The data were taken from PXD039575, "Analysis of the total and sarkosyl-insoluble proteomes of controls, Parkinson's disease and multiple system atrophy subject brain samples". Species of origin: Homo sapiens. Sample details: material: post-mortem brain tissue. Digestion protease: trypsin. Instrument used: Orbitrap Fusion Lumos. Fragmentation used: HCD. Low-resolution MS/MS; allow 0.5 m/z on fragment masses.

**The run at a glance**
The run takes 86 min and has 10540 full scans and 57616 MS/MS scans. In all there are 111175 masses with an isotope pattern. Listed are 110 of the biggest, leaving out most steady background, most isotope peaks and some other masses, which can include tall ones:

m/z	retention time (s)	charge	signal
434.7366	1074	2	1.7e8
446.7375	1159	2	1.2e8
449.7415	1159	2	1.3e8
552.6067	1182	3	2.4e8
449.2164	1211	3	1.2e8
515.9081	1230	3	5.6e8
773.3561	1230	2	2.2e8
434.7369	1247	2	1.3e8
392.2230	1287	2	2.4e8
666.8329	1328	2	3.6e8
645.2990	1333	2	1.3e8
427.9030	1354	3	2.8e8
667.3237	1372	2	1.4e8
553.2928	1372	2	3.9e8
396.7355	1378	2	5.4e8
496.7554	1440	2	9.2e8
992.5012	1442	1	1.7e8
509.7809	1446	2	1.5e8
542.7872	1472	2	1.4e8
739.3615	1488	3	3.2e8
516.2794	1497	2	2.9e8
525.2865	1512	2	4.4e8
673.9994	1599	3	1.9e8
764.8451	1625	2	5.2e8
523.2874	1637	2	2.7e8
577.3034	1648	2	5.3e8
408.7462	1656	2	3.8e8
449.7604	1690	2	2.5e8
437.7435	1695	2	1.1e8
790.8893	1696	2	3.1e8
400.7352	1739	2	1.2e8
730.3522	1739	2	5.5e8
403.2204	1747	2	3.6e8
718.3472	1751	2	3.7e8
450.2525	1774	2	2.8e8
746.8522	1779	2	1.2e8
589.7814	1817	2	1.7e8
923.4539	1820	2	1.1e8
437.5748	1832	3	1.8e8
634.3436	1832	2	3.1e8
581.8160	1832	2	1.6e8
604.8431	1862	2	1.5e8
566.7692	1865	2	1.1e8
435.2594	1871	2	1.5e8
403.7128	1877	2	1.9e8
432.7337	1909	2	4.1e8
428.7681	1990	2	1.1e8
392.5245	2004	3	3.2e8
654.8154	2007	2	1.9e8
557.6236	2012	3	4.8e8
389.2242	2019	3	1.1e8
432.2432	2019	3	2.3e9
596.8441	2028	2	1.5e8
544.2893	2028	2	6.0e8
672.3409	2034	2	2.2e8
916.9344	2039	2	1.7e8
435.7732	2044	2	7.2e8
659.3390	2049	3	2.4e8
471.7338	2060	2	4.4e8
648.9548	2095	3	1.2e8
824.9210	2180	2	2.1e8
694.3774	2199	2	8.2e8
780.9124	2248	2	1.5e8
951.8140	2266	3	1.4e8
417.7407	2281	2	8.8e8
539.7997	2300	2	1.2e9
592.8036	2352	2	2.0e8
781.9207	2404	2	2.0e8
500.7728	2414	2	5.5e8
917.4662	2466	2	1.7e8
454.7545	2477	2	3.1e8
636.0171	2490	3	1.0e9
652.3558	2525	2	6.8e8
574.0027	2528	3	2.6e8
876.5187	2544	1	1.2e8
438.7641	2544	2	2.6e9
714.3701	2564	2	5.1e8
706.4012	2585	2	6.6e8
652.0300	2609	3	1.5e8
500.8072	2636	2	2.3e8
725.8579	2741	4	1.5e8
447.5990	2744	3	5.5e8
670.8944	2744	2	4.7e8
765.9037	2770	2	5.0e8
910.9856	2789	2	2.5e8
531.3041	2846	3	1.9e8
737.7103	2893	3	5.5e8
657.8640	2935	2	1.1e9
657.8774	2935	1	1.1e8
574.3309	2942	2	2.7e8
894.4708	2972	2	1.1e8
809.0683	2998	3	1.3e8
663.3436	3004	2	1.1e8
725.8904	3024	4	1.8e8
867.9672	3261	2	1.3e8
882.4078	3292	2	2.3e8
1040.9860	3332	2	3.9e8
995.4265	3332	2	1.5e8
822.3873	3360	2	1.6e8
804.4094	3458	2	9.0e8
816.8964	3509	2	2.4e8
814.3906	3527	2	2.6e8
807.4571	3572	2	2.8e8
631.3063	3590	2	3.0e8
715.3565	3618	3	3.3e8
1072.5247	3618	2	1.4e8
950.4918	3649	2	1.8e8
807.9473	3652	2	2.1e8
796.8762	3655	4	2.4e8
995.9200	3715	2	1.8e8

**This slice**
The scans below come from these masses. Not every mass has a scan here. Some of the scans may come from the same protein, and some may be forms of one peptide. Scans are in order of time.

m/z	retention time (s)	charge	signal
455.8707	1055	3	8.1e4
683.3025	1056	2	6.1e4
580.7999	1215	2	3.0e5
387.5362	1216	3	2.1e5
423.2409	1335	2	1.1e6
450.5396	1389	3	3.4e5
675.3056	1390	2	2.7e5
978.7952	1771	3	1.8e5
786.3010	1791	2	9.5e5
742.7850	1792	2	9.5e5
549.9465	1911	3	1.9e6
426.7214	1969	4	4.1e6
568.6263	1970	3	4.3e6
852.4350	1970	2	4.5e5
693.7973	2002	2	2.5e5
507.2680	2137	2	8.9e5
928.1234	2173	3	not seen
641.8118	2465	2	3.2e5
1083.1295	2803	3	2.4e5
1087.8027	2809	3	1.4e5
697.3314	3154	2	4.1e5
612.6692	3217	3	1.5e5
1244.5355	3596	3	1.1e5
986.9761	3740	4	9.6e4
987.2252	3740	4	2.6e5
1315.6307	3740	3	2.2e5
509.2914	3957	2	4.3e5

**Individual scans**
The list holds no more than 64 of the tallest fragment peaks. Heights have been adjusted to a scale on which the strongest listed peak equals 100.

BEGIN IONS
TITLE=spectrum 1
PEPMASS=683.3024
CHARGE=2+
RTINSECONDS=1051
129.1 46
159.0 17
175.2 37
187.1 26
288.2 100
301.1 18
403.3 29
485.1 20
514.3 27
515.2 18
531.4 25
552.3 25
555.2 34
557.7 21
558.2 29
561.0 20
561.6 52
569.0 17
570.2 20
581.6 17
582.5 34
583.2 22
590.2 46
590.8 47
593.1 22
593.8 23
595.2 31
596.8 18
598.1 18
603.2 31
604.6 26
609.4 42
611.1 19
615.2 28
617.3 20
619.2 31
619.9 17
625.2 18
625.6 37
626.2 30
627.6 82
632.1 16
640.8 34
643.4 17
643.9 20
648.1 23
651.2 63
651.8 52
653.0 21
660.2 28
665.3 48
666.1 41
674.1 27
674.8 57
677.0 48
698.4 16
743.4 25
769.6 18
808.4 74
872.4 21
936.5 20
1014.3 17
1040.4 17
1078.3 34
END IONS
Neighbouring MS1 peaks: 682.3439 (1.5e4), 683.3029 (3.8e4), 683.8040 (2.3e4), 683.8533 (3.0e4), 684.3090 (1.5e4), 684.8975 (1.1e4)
Best candidate: GENEEM(ox)EKDLR (99%)
Ion assignments: 159.0 a2; 175.2 y1; 187.1 b2; 288.2 y2; 301.1 b3; 403.3 y3; 514.3 y4-NH3; 531.4 y4; 590.2 y9++; 643.4 y5-NH3; 660.2 y5; 674.1 parent-H2O++; 936.5 y7; 1078.3 b9

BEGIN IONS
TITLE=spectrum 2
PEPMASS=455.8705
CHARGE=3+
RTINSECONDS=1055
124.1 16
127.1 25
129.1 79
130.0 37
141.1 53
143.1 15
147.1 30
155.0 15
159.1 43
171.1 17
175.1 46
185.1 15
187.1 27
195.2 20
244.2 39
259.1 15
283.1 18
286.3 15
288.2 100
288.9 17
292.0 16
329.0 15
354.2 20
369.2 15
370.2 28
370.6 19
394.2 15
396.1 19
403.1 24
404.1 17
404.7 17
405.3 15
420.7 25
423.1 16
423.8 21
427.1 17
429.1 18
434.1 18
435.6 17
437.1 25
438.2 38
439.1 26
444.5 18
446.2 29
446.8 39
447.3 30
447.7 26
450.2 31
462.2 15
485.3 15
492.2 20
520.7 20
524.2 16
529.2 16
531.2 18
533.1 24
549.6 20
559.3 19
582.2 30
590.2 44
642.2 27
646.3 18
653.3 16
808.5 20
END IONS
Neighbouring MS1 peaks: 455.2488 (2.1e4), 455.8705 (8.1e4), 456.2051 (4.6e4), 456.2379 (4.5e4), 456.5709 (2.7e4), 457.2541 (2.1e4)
The same neutral mass as scan 1, at another charge and at about the same time. Recurring here: that scan's b2, y1, y2, y3 and y9++.
Best candidate: GENEEM(ox)EKDLR (99%)
Ion assignments: 159.1 a2; 175.1 y1; 187.1 b2; 283.1 b3-H2O; 288.2 y2; 403.1 y3; 450.2 parent-H2O+++; 559.3 b5; 590.2 y9++

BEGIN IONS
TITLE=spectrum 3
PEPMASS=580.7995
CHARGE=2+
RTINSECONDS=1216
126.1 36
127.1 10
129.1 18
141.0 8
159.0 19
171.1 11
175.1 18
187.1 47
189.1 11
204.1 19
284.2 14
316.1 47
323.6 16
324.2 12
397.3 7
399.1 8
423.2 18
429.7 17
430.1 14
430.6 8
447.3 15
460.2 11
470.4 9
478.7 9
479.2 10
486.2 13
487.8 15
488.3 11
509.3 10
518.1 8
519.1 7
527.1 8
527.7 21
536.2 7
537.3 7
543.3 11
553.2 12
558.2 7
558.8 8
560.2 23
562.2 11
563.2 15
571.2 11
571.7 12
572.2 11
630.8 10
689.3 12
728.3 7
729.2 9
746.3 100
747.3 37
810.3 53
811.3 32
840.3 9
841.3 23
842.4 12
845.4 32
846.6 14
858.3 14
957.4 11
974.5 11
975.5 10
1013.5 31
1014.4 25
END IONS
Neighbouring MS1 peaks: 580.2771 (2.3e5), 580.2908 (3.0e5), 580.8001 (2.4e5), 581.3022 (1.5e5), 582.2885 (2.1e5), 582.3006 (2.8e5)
Best candidate: GEEVGELSRGK (99%)
Ion assignments: 129.1 y1-H2O; 159.0 a2; 187.1 b2; 204.1 y2; 316.1 b3; 397.3 b4-H2O; 423.2 y8++; 447.3 y4; 487.8 y9++; 543.3 y5-NH3 or y10-H2O++; 560.2 y5; 571.7 parent-H2O++; 689.3 y6; 728.3 y7-H2O; 746.3 y7; 747.3 y7 isotope; 845.4 y8; 846.6 y8 isotope; 957.4 b9; 974.5 y9

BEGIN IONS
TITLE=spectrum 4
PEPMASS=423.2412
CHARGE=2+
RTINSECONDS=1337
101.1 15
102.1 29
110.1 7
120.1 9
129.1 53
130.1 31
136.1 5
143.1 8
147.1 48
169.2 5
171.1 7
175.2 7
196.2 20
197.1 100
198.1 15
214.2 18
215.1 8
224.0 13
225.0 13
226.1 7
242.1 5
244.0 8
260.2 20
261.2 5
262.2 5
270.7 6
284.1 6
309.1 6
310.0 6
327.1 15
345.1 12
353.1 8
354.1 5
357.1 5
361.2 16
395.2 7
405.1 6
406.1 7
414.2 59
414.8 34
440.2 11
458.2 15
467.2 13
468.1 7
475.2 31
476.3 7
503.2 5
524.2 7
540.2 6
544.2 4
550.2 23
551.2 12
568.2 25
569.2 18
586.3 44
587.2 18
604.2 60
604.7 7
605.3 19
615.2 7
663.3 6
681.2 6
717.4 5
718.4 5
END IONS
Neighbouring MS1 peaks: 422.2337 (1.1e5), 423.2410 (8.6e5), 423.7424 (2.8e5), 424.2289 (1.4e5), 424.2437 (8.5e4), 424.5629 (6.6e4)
Best candidate: QIENTLK (99%)
Ion assignments: 101.1 a1; 129.1 y1-H2O; 147.1 y1; 214.2 a2; 224.0 b2-H2O; 242.1 b2; 260.2 y2; 353.1 b3-H2O; 361.2 y3; 414.2 parent-H2O++; 458.2 y4-NH3; 467.2 b4-H2O; 475.2 y4; 476.3 y4 isotope; 568.2 b5-H2O; 586.3 b5; 587.2 b5 isotope; 604.2 y5; 717.4 y6

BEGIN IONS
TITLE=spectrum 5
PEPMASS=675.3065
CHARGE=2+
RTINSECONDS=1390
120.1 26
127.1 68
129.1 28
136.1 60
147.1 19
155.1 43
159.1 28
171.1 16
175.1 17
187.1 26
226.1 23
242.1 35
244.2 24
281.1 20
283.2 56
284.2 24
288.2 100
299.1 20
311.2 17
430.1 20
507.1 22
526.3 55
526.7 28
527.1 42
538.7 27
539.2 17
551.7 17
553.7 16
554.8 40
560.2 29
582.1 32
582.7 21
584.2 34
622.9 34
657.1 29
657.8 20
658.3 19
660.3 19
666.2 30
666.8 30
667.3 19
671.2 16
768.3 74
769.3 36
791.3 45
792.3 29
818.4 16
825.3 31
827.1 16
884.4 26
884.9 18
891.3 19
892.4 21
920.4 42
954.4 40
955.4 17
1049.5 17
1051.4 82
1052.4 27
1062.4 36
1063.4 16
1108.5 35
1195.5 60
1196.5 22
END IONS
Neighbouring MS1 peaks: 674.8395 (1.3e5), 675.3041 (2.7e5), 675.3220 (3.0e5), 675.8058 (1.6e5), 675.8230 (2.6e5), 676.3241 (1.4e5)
Compared with scan 2, this peptide measures about 15.99 Da lighter. Recurring here: scan 2's b2, y1 and y2. Moved by the same mass, divided by the ion's charge: that scan's y9++ to 582.1.
Best candidate: GENEEMEKDLR (99%)
Ion assignments: 159.1 a2; 175.1 y1; 187.1 b2; 283.2 b3-H2O; 288.2 y2; 430.1 b4; 582.1 y9++; 660.3 y5; 666.2 parent-H2O++; 791.3 y6; 792.3 y6 isotope; 920.4 y7; 1049.5 y8; 1062.4 b9; 1063.4 b9 isotope

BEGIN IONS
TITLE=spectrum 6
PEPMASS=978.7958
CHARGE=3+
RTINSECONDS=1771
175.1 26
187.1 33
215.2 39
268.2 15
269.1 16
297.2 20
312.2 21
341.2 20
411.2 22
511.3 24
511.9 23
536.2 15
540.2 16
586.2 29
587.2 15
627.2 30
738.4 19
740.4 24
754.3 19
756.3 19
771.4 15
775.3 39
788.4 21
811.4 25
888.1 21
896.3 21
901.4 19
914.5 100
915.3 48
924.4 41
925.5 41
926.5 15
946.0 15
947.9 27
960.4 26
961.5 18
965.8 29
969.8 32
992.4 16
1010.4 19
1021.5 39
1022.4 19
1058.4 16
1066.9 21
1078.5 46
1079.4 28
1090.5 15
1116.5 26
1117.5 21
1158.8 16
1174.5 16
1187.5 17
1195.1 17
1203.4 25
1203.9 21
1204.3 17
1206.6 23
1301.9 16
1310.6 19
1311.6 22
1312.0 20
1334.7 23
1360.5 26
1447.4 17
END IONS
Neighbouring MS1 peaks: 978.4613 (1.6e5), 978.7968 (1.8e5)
Best candidate: LTVSQGNTSVQQDKSDESDSSLSEVHR isolated at M+1 (95%)
Ion assignments: 175.1 y1; 187.1 a2; 215.2 b2; 312.2 y2; 411.2 y3; 511.3 b5-H2O; 540.2 y4; 627.2 y5; 740.4 y6; 788.4 y14++; 914.5 y8; 915.3 y8 isotope; 1010.4 b19++; 1066.9 y19++; 1116.5 y10; 1174.5 y21++; 1203.4 y22++; 1310.6 y24++; 1311.6 b25++; 1360.5 y12 or y25++

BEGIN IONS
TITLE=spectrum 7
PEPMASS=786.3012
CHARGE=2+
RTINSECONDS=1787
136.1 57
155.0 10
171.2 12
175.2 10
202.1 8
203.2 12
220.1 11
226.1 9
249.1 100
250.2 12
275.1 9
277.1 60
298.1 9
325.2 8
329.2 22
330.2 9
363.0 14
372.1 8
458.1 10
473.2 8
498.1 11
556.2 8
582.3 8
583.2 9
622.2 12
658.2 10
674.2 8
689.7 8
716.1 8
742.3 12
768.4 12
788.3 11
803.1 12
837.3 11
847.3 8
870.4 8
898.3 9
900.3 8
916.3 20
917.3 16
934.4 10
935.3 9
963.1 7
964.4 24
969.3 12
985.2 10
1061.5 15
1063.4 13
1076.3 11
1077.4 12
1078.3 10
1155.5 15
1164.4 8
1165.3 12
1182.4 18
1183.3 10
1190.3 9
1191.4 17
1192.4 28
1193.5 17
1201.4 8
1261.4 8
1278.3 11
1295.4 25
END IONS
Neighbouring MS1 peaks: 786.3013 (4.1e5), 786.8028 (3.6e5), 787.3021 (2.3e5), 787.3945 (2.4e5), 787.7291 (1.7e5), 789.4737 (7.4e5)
Best candidate: YILSC(cam)HC(cam)EEC(cam)NS (99%)
Ion assignments: 220.1 y2; 249.1 a2; 277.1 b2; 372.1 b3-H2O; 916.3 b7-H2O; 934.4 b7; 935.3 y7; 1063.4 b8; 1164.4 a9 or y9-H2O; 1165.3 y9-NH3; 1182.4 y9; 1183.3 y9 isotope; 1192.4 b9; 1193.5 b9 isotope; 1278.3 y10-NH3; 1295.4 y10

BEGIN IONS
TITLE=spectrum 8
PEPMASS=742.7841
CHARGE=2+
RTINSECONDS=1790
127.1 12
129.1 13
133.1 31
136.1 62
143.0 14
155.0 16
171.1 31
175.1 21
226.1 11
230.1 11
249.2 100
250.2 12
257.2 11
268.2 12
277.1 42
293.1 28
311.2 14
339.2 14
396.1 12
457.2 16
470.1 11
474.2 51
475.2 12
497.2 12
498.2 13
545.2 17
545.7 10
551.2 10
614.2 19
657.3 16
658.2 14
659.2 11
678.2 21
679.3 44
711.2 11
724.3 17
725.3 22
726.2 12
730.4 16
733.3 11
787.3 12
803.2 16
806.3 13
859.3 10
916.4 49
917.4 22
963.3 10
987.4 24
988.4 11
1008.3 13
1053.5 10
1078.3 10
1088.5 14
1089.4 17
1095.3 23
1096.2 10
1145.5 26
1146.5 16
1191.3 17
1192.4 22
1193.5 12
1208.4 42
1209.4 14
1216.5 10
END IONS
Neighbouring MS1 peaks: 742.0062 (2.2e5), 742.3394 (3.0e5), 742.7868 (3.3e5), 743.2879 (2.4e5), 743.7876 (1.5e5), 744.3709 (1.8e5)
Relative to scan 7, the neutral mass is about 87.03 Da lighter. The two peak together, so the shorter may have broken off the longer in the ion source. Shared peaks include scan 7's b2 and b9. Shifted by that mass: scan 7's y2 to 133.1 (y1 here), y9 to 1095.3 (y8 here), y10 to 1208.4 (y9 here).
Best candidate: YILSC(cam)HC(cam)EEC(cam)N (99%)
Ion assignments: 133.1 y1; 249.2 a2; 277.1 b2; 293.1 y2; 551.2 y4; 711.2 y5; 916.4 b7-H2O; 917.4 b7-H2O isotope; 1008.3 y7; 1078.3 y8-NH3; 1095.3 y8; 1096.2 y8 isotope; 1191.3 y9-NH3; 1192.4 b9; 1193.5 b9 isotope; 1208.4 y9; 1209.4 y9 isotope

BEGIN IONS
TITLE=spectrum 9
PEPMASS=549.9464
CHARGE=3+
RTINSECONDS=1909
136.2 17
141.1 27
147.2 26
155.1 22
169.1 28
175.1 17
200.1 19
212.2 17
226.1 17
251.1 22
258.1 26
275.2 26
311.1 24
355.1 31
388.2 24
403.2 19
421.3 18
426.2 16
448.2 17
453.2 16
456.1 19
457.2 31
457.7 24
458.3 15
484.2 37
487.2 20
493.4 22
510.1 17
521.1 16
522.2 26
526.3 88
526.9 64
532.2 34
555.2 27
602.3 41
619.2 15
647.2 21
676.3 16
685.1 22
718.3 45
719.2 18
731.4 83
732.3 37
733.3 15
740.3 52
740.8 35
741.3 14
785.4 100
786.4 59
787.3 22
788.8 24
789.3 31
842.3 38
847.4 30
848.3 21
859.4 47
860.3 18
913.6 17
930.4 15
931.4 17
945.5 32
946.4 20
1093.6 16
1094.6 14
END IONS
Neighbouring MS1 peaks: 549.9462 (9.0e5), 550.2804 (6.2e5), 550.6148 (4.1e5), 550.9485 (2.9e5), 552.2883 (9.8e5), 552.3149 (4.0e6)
Best candidate: APGAEEYAQQ(deam)DVLKK (95%)
Ion assignments: 141.1 a2; 147.2 y1; 169.1 b2; 226.1 b3; 258.1 y2-NH3; 275.2 y2; 311.1 y8+++; 388.2 y3; 421.3 y7-H2O++; 426.2 b5; 487.2 y4; 526.3 y14+++; 555.2 b6; 602.3 y5; 676.3 y11++; 718.3 b7; 719.2 b7 isotope; 731.4 y6; 732.3 y6 isotope; 740.3 y13++; 788.8 y14++; 789.3 b8; 859.4 y7; 860.3 y7 isotope; 930.4 y8; 1093.6 y9

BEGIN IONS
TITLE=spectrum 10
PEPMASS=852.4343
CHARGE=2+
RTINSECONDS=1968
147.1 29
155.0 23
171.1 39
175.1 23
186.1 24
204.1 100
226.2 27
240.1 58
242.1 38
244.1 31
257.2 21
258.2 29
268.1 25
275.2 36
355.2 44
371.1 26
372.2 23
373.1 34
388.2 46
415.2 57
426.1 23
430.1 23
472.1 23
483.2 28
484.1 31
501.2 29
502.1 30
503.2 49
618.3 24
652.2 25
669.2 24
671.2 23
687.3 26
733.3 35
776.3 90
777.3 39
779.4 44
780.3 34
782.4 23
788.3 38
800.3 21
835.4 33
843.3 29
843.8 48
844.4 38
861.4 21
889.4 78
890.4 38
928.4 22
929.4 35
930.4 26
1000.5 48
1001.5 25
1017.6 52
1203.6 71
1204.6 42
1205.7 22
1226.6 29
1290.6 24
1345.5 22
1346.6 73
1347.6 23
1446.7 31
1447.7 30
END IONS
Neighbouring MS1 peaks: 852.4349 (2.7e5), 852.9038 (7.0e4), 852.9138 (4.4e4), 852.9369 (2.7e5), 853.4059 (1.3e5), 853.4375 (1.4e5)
Best candidate: EKN(deam)QWQLSADDLKK (85%); EKNQ(deam)WQLSADDLKK (15%)
The site of the modification is ambiguous.
Ion assignments for the leading candidate: 147.1 y1; 240.1 b2-H2O; 257.2 y2-H2O; 258.2 b2 or y2-NH3; 275.2 y2; 355.2 b3-H2O; 371.1 y3-NH3; 373.1 b3; 388.2 y3; 483.2 b4-H2O; 484.1 b4-NH3; 501.2 b4; 503.2 y4; 618.3 y5; 669.2 b5-H2O; 687.3 b5; 776.3 y7; 777.3 y7 isotope; 843.8 parent-H2O++; 844.4 parent-NH3++; 889.4 y8; 890.4 y8 isotope; 928.4 b7; 1017.6 y9; 1203.6 y10; 1204.6 y10 isotope; 1446.7 y12; 1447.7 y12 isotope

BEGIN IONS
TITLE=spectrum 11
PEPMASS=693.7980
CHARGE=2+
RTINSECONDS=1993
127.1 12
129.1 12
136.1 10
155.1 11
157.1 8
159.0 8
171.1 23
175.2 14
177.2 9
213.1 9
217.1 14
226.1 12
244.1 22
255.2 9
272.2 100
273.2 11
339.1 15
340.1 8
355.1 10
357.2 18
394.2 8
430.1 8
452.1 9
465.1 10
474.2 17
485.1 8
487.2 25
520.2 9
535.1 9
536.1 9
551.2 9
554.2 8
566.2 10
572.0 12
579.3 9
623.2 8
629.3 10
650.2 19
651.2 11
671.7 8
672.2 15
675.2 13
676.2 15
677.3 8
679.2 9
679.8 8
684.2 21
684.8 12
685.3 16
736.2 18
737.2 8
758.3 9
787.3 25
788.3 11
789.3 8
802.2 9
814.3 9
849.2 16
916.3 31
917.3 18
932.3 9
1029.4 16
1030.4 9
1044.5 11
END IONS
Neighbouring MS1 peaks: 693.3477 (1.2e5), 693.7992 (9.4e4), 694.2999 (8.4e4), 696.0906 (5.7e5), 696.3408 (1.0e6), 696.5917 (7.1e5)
Best candidate: TDSSFIM(ox)DSDPR (99%)
Ion assignments: 157.1 y1-H2O; 175.2 y1; 217.1 b2; 255.2 y2-NH3; 272.2 y2; 474.2 y4; 520.2 b5-H2O; 623.2 a6; 684.8 parent-H2O++; 736.2 y6; 737.2 y6 isotope; 849.2 y7

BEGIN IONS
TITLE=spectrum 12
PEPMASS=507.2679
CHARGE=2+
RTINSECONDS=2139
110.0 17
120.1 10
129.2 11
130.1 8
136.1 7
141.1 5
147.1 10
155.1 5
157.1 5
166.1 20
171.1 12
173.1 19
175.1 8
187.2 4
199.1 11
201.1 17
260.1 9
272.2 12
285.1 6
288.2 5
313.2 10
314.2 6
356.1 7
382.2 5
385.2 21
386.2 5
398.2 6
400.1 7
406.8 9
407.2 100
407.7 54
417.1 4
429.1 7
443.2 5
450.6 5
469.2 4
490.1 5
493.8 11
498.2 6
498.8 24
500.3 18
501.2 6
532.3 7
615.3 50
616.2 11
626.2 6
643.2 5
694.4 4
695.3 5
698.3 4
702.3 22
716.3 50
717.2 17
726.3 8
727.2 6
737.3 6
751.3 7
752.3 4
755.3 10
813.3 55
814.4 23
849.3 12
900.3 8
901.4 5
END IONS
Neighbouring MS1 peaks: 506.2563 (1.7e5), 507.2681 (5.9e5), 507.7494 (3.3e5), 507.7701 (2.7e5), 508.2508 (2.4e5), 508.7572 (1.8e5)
Best candidate: LSPTDN(deam)LPR (98%)
Ion assignments: 157.1 y1-H2O; 173.1 a2; 175.1 y1; 201.1 b2; 272.2 y2; 385.2 y3; 386.2 y3 isotope; 407.2 y7++; 498.2 parent-H2O++; 500.3 y4; 501.2 y4 isotope; 615.3 y5; 616.2 y5 isotope; 698.3 y6-H2O; 716.3 y6; 717.2 y6 isotope; 813.3 y7; 814.4 y7 isotope; 900.3 y8; 901.4 y8 isotope

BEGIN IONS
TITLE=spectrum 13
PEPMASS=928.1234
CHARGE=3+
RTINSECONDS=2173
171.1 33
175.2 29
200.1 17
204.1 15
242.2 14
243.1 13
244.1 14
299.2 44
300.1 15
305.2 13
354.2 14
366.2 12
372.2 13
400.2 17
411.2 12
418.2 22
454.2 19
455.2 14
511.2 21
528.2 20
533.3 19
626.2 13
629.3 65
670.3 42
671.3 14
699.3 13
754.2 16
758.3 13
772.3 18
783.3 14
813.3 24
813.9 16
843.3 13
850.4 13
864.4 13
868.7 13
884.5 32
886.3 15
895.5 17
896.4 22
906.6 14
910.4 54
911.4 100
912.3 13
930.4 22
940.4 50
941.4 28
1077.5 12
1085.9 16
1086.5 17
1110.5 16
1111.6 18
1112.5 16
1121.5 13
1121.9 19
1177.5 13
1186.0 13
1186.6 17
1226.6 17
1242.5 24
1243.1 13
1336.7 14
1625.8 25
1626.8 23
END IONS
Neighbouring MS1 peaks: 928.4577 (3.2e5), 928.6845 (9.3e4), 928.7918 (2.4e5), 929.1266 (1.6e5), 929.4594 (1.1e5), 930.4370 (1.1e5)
Best candidate: no peptide assigned

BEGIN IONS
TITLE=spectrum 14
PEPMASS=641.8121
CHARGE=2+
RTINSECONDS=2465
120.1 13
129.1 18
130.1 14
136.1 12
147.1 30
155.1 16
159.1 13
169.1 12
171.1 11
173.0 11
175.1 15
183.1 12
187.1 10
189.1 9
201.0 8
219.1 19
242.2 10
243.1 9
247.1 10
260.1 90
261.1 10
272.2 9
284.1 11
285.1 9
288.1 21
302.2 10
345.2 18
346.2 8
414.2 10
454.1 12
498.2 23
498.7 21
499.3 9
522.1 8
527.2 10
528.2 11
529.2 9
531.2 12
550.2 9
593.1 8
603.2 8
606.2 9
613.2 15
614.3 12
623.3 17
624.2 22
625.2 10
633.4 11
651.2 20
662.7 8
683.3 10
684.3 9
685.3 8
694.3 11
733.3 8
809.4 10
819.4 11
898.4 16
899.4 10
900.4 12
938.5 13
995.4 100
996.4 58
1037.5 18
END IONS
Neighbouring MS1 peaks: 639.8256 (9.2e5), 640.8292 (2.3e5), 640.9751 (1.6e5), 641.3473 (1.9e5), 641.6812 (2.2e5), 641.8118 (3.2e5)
Best candidate: C(pam)LPGFYGEPTK (75%); something unlisted (25%)
Ion assignments: 120.1 F immonium; 129.1 y1-H2O; 136.1 Y immonium; 147.1 y1 or a1; 260.1 a2; 288.1 b2; 345.2 y3; 414.2 a4; 498.2 y9++; 531.2 y5; 694.3 y6; 809.4 b7; 898.4 y8; 899.4 y8 isotope; 938.5 b8; 995.4 y9; 996.4 y9 isotope

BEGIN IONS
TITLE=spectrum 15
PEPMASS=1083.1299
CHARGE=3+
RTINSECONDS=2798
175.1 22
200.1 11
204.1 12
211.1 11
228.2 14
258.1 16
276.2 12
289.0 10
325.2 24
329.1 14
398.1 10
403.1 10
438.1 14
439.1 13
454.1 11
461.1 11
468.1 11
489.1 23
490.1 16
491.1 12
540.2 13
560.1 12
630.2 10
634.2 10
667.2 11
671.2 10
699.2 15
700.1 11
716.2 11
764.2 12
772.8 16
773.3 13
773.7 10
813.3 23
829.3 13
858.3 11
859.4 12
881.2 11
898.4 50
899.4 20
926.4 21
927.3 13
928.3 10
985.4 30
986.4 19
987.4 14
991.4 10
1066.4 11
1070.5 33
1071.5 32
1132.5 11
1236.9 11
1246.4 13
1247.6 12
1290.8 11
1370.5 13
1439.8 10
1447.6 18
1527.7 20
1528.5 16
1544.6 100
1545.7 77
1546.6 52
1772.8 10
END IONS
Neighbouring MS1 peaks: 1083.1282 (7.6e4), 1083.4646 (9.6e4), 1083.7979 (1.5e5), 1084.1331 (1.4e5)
Best candidate: GTSEDC(cam)QPC(cam)AC(cam)PLNIPSNNFSPTC(cam)HLDR (99%)
Ion assignments: 175.1 y1; 403.1 y3; 438.1 b8++; 540.2 y4; 772.8 y13++; 829.3 y14++; 898.4 y7; 899.4 y7 isotope; 985.4 y8; 986.4 y8 isotope; 991.4 y17++; 1132.5 y9; 1246.4 y10; 1370.5 y23-H2O++; 1447.6 y12; 1527.7 y13-NH3; 1528.5 y13-NH3 isotope; 1544.6 y13; 1545.7 y13 isotope

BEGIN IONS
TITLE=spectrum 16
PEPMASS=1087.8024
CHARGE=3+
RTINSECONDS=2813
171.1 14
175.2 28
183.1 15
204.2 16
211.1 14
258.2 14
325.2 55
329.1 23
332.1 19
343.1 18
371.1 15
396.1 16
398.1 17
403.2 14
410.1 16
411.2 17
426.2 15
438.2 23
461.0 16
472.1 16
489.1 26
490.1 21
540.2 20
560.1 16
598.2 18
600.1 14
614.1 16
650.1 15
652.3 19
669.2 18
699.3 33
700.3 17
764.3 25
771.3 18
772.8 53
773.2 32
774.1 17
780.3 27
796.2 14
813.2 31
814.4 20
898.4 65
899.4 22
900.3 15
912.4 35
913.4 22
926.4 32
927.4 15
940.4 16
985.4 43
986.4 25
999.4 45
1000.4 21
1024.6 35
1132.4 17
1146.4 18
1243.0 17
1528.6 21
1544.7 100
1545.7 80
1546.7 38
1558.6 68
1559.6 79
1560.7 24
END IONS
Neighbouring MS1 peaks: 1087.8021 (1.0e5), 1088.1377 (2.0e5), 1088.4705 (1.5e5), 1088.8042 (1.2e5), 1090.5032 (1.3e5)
Best candidate: GTSEDC(cam)QPC(cam)AC(pam)PLNIPSNNFSPTC(cam)HLDR (35%); something unlisted (65%)
Ion assignments: 175.2 y1; 403.2 y3; 472.1 b5-H2O; 540.2 y4; 650.1 b6; 772.8 y13++; 898.4 y7; 899.4 y7 isotope; 985.4 y8; 986.4 y8 isotope; 999.4 b18-H2O++; 1132.4 y9; 1243.0 y21++; 1544.7 y13; 1545.7 y13 isotope

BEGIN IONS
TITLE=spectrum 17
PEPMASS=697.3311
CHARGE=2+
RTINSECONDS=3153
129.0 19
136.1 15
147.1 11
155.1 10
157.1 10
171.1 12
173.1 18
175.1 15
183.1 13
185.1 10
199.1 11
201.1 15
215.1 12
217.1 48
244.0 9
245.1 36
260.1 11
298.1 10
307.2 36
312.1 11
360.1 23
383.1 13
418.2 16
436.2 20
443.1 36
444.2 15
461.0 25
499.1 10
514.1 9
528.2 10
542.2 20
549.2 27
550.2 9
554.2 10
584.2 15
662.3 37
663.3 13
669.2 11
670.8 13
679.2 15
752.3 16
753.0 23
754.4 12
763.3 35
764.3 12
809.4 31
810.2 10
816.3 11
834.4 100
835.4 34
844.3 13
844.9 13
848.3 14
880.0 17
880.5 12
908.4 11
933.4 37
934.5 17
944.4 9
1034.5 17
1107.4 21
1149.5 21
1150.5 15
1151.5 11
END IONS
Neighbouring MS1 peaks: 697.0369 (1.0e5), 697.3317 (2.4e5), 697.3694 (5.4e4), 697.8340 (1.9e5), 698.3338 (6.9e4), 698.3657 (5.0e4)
Best candidate: DEDTVATLLEC(cam)K (99%)
Ion assignments: 129.0 y1-H2O; 147.1 y1; 217.1 a2; 245.1 b2; 307.2 y2; 360.1 b3; 418.2 y3-H2O or y7++; 436.2 y3; 443.1 b4-H2O; 444.2 b4-H2O isotope; 461.0 b4; 542.2 b5-H2O; 549.2 y4; 550.2 y4 isotope; 662.3 y5; 663.3 y5 isotope; 763.3 y6; 764.3 y6 isotope; 816.3 y7-H2O; 834.4 y7; 835.4 y7 isotope; 933.4 y8; 934.5 y8 isotope; 1034.5 y9; 1149.5 y10; 1150.5 y10 isotope

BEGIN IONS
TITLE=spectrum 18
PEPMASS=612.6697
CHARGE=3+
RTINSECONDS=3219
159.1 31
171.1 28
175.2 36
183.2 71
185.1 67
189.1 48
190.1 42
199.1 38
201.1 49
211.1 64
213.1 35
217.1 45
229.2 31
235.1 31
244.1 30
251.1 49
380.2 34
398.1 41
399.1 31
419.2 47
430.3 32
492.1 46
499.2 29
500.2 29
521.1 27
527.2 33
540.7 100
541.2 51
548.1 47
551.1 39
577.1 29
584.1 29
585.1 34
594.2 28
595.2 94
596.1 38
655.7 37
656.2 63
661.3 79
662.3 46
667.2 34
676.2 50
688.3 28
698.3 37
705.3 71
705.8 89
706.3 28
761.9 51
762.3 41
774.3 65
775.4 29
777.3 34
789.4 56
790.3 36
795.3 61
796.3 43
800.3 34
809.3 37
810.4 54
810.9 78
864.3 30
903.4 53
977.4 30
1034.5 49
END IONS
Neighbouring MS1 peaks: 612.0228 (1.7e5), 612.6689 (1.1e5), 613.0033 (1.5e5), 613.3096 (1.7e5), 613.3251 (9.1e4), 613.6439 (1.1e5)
Best candidate: SEPLVSFSTVLKQ(deam)PFR (99%)
Ion assignments: 175.2 y1; 189.1 a2; 217.1 b2; 419.2 y3; 548.1 y4; 656.2 y11++; 676.2 y5; 705.8 y12++; 761.9 y13++; 789.4 y6; 790.3 y6 isotope; 810.4 y14++

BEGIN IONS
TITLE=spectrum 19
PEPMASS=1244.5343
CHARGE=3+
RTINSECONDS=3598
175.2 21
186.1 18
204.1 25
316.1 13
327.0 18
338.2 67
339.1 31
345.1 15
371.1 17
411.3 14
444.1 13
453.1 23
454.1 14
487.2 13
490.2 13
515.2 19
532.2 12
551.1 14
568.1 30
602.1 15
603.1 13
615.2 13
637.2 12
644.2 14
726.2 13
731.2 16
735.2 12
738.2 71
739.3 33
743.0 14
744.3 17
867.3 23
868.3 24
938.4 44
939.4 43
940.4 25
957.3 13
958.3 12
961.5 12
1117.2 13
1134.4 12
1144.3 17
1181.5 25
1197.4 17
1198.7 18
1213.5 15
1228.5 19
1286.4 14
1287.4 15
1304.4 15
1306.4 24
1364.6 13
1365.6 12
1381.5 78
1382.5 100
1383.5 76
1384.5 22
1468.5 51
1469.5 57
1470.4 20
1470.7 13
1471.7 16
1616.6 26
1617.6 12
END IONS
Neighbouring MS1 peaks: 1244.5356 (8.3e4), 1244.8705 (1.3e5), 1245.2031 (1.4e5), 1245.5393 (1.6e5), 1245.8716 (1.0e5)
Best candidate: GLPNDC(cam)QQC(cam)AC(cam)PLISSSNNFSPSC(cam)VAEGLDDYR (90%)
Ion assignments: 175.2 y1; 338.2 y2; 453.1 y3; 551.1 y4-NH3; 568.1 y4; 738.2 y6; 739.3 y6 isotope; 867.3 y7; 938.4 y8; 1144.3 b10; 1197.4 y10; 1286.4 b11-H2O; 1287.4 b11-NH3; 1304.4 b11; 1364.6 y12-NH3; 1365.6 y12-NH3 isotope; 1381.5 y12; 1468.5 y13; 1469.5 y13 isotope

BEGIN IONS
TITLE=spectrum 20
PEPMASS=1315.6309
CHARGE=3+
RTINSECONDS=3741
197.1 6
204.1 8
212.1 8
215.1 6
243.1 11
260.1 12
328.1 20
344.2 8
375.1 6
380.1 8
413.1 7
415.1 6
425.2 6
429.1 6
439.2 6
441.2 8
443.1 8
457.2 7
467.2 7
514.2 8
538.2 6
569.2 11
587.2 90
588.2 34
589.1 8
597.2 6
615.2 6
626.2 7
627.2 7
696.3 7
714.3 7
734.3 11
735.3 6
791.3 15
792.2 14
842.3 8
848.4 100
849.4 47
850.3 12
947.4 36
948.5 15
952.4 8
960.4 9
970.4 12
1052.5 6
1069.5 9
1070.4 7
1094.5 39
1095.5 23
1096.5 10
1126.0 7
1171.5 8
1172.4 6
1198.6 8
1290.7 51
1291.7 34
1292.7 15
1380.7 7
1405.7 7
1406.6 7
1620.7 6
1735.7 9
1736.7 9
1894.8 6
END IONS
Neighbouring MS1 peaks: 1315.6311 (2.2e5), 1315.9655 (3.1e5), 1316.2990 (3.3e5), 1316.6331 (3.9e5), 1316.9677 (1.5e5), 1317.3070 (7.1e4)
Best candidate: IELTVDGNQVEAQSPNPASTSADTNDPVFVGGFPDDLK (99%)
Ion assignments: 215.1 a2; 243.1 b2; 260.1 y2; 328.1 a3; 375.1 y3; 439.2 b4-H2O; 457.2 b4; 538.2 b5-H2O; 569.2 y5-H2O; 587.2 y5; 588.2 y5 isotope; 597.2 y11++; 734.3 y6; 735.3 y6 isotope; 791.3 y7; 842.3 b8; 848.4 y8; 849.4 y8 isotope; 947.4 y9; 948.5 y9 isotope; 952.4 b9-H2O; 970.4 b9; 1052.5 b10-NH3; 1069.5 b10; 1070.4 b10 isotope; 1094.5 y10; 1095.5 y10 isotope; 1126.0 y22++; 1198.6 b11; 1290.7 y12; 1291.7 y12 isotope; 1380.7 b13-NH3; 1405.7 y13; 1406.6 y13 isotope; 1620.7 y15; 1735.7 y16; 1736.7 y16 isotope

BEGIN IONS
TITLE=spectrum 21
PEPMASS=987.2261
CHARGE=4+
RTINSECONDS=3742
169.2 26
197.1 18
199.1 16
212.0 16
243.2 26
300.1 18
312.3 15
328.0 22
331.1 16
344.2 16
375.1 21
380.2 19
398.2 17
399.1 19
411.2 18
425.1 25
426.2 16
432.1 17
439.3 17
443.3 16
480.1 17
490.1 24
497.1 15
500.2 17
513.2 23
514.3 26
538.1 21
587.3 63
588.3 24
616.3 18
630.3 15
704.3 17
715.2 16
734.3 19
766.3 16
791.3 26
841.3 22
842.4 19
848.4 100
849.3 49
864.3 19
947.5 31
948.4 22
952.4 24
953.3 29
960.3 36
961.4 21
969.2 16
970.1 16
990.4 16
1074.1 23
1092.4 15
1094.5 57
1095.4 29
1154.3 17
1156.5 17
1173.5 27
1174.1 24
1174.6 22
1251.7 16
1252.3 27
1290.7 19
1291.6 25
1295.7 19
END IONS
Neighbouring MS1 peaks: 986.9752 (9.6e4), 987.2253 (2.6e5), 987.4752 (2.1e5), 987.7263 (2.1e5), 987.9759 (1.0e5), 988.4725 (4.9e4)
Best candidate: IELTVDGNQVEAQSPNPASTSADTNDPVFVGGFPDDLK isolated at M+1 (85%); something unlisted (15%)
Ion assignments: 243.2 b2 or y2-NH3; 375.1 y3; 439.3 b4-H2O; 490.1 y4; 587.3 y5; 588.3 y5 isotope; 734.3 y6; 791.3 y7; 848.4 y8; 849.3 y8 isotope; 947.5 y9; 948.4 y9 isotope; 952.4 b9-H2O; 1094.5 y10; 1095.4 y10 isotope; 1251.7 b12-H2O; 1290.7 y12

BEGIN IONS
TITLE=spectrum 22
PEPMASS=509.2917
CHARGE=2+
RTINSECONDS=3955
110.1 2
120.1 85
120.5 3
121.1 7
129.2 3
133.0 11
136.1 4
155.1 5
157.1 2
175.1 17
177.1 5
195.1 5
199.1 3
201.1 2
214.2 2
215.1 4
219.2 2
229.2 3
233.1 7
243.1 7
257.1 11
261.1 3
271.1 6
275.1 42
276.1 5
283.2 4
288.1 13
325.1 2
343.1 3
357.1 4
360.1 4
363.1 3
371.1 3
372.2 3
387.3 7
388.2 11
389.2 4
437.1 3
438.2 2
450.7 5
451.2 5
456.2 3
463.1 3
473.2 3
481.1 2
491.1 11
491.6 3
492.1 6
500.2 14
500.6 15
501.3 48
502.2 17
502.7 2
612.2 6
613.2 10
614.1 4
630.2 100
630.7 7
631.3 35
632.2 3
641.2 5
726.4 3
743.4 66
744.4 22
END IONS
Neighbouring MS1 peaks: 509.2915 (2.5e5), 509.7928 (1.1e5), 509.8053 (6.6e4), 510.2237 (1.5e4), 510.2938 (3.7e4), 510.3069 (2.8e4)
Best candidate: NC(cam)LELKIK (80%); something unlisted (20%)
Ion assignments: 243.1 y2-NH3; 257.1 b2-H2O; 275.1 b2; 360.1 a3; 388.2 y3 or b3; 501.3 y4; 502.2 y4 isotope; 613.2 b5-NH3 or y5-NH3; 630.2 y5 or b5; 743.4 y6; 744.4 y6 isotope

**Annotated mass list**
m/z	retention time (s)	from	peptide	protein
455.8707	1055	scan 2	GENEEM(ox)EKDLR	LAMA2
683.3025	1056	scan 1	GENEEM(ox)EKDLR	LAMA2
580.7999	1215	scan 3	GEEVGELSRGK	CNP
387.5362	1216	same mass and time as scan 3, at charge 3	GEEVGELSRGK	CNP
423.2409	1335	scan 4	QIENTLK	LAMA2
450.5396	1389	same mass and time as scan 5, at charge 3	GENEEMEKDLR	LAMA2
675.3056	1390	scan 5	GENEEMEKDLR	LAMA2
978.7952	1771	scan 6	LTVSQGNTSVQQDKSDESDSSLSEVHR isolated at M+1	KIF21A
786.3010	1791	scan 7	YILSC(cam)HC(cam)EEC(cam)NS	NDP
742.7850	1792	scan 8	YILSC(cam)HC(cam)EEC(cam)N	NDP
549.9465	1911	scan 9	APGAEEYAQQ(deam)DVLKK	CNP
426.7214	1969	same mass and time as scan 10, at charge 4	EKN(deam)QWQLSADDLKK (site uncertain)	CNP
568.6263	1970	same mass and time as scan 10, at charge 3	EKN(deam)QWQLSADDLKK (site uncertain)	CNP
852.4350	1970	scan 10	EKN(deam)QWQLSADDLKK (site uncertain)	CNP
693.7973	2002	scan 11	TDSSFIM(ox)DSDPR	NDP
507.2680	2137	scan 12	LSPTDN(deam)LPR	CNP
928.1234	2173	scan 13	unlabelled	-
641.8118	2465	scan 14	C(pam)LPGFYGEPTK (uncertain)	LAMA2, if the peptide is right
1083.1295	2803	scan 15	GTSEDC(cam)QPC(cam)AC(cam)PLNIPSNNFSPTC(cam)HLDR	LAMA2
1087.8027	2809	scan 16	GTSEDC(cam)QPC(cam)AC(pam)PLNIPSNNFSPTC(cam)HLDR (only a guess)	LAMA2, if the peptide is right
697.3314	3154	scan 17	DEDTVATLLEC(cam)K	CNP
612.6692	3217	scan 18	SEPLVSFSTVLKQ(deam)PFR	NDP
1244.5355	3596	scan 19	GLPNDC(cam)QQC(cam)AC(cam)PLISSSNNFSPSC(cam)VAEGLDDYR	LAMA2
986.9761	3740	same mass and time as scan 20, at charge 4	IELTVDGNQVEAQSPNPASTSADTNDPVFVGGFPDDLK	LAMA2
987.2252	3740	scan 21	IELTVDGNQVEAQSPNPASTSADTNDPVFVGGFPDDLK isolated at M+1	LAMA2
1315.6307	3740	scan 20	IELTVDGNQVEAQSPNPASTSADTNDPVFVGGFPDDLK	LAMA2
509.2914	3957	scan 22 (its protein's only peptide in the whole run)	NC(cam)LELKIK (uncertain)	ANKRD12, if the peptide is right (rests on one peptide)

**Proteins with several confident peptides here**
- Scans 1, 2, 4, 5, 15, 19, 20 and 21: 5 peptides of Laminin subunit alpha-2 (LAMA2, P24043). These scans cover residues 799-826, 1461-1493, 1763-1773, 1827-1833 and 3037-3074 of its 3122 residues. Scans 14 and 16 may belong here too.
- Scans 3, 9, 10, 12 and 17: 5 peptides of 2',3'-cyclic-nucleotide 3'-phosphodiesterase (CNP, P09543). These scans cover residues 39-50, 163-176, 262-276, 317-325 and 361-371 of its 421 residues.
- Scans 7, 8, 11 and 18: 4 peptides of Norrin (NDP, Q00604). These scans cover residues 26-37, 75-90 and 122-133 of its 133 residues.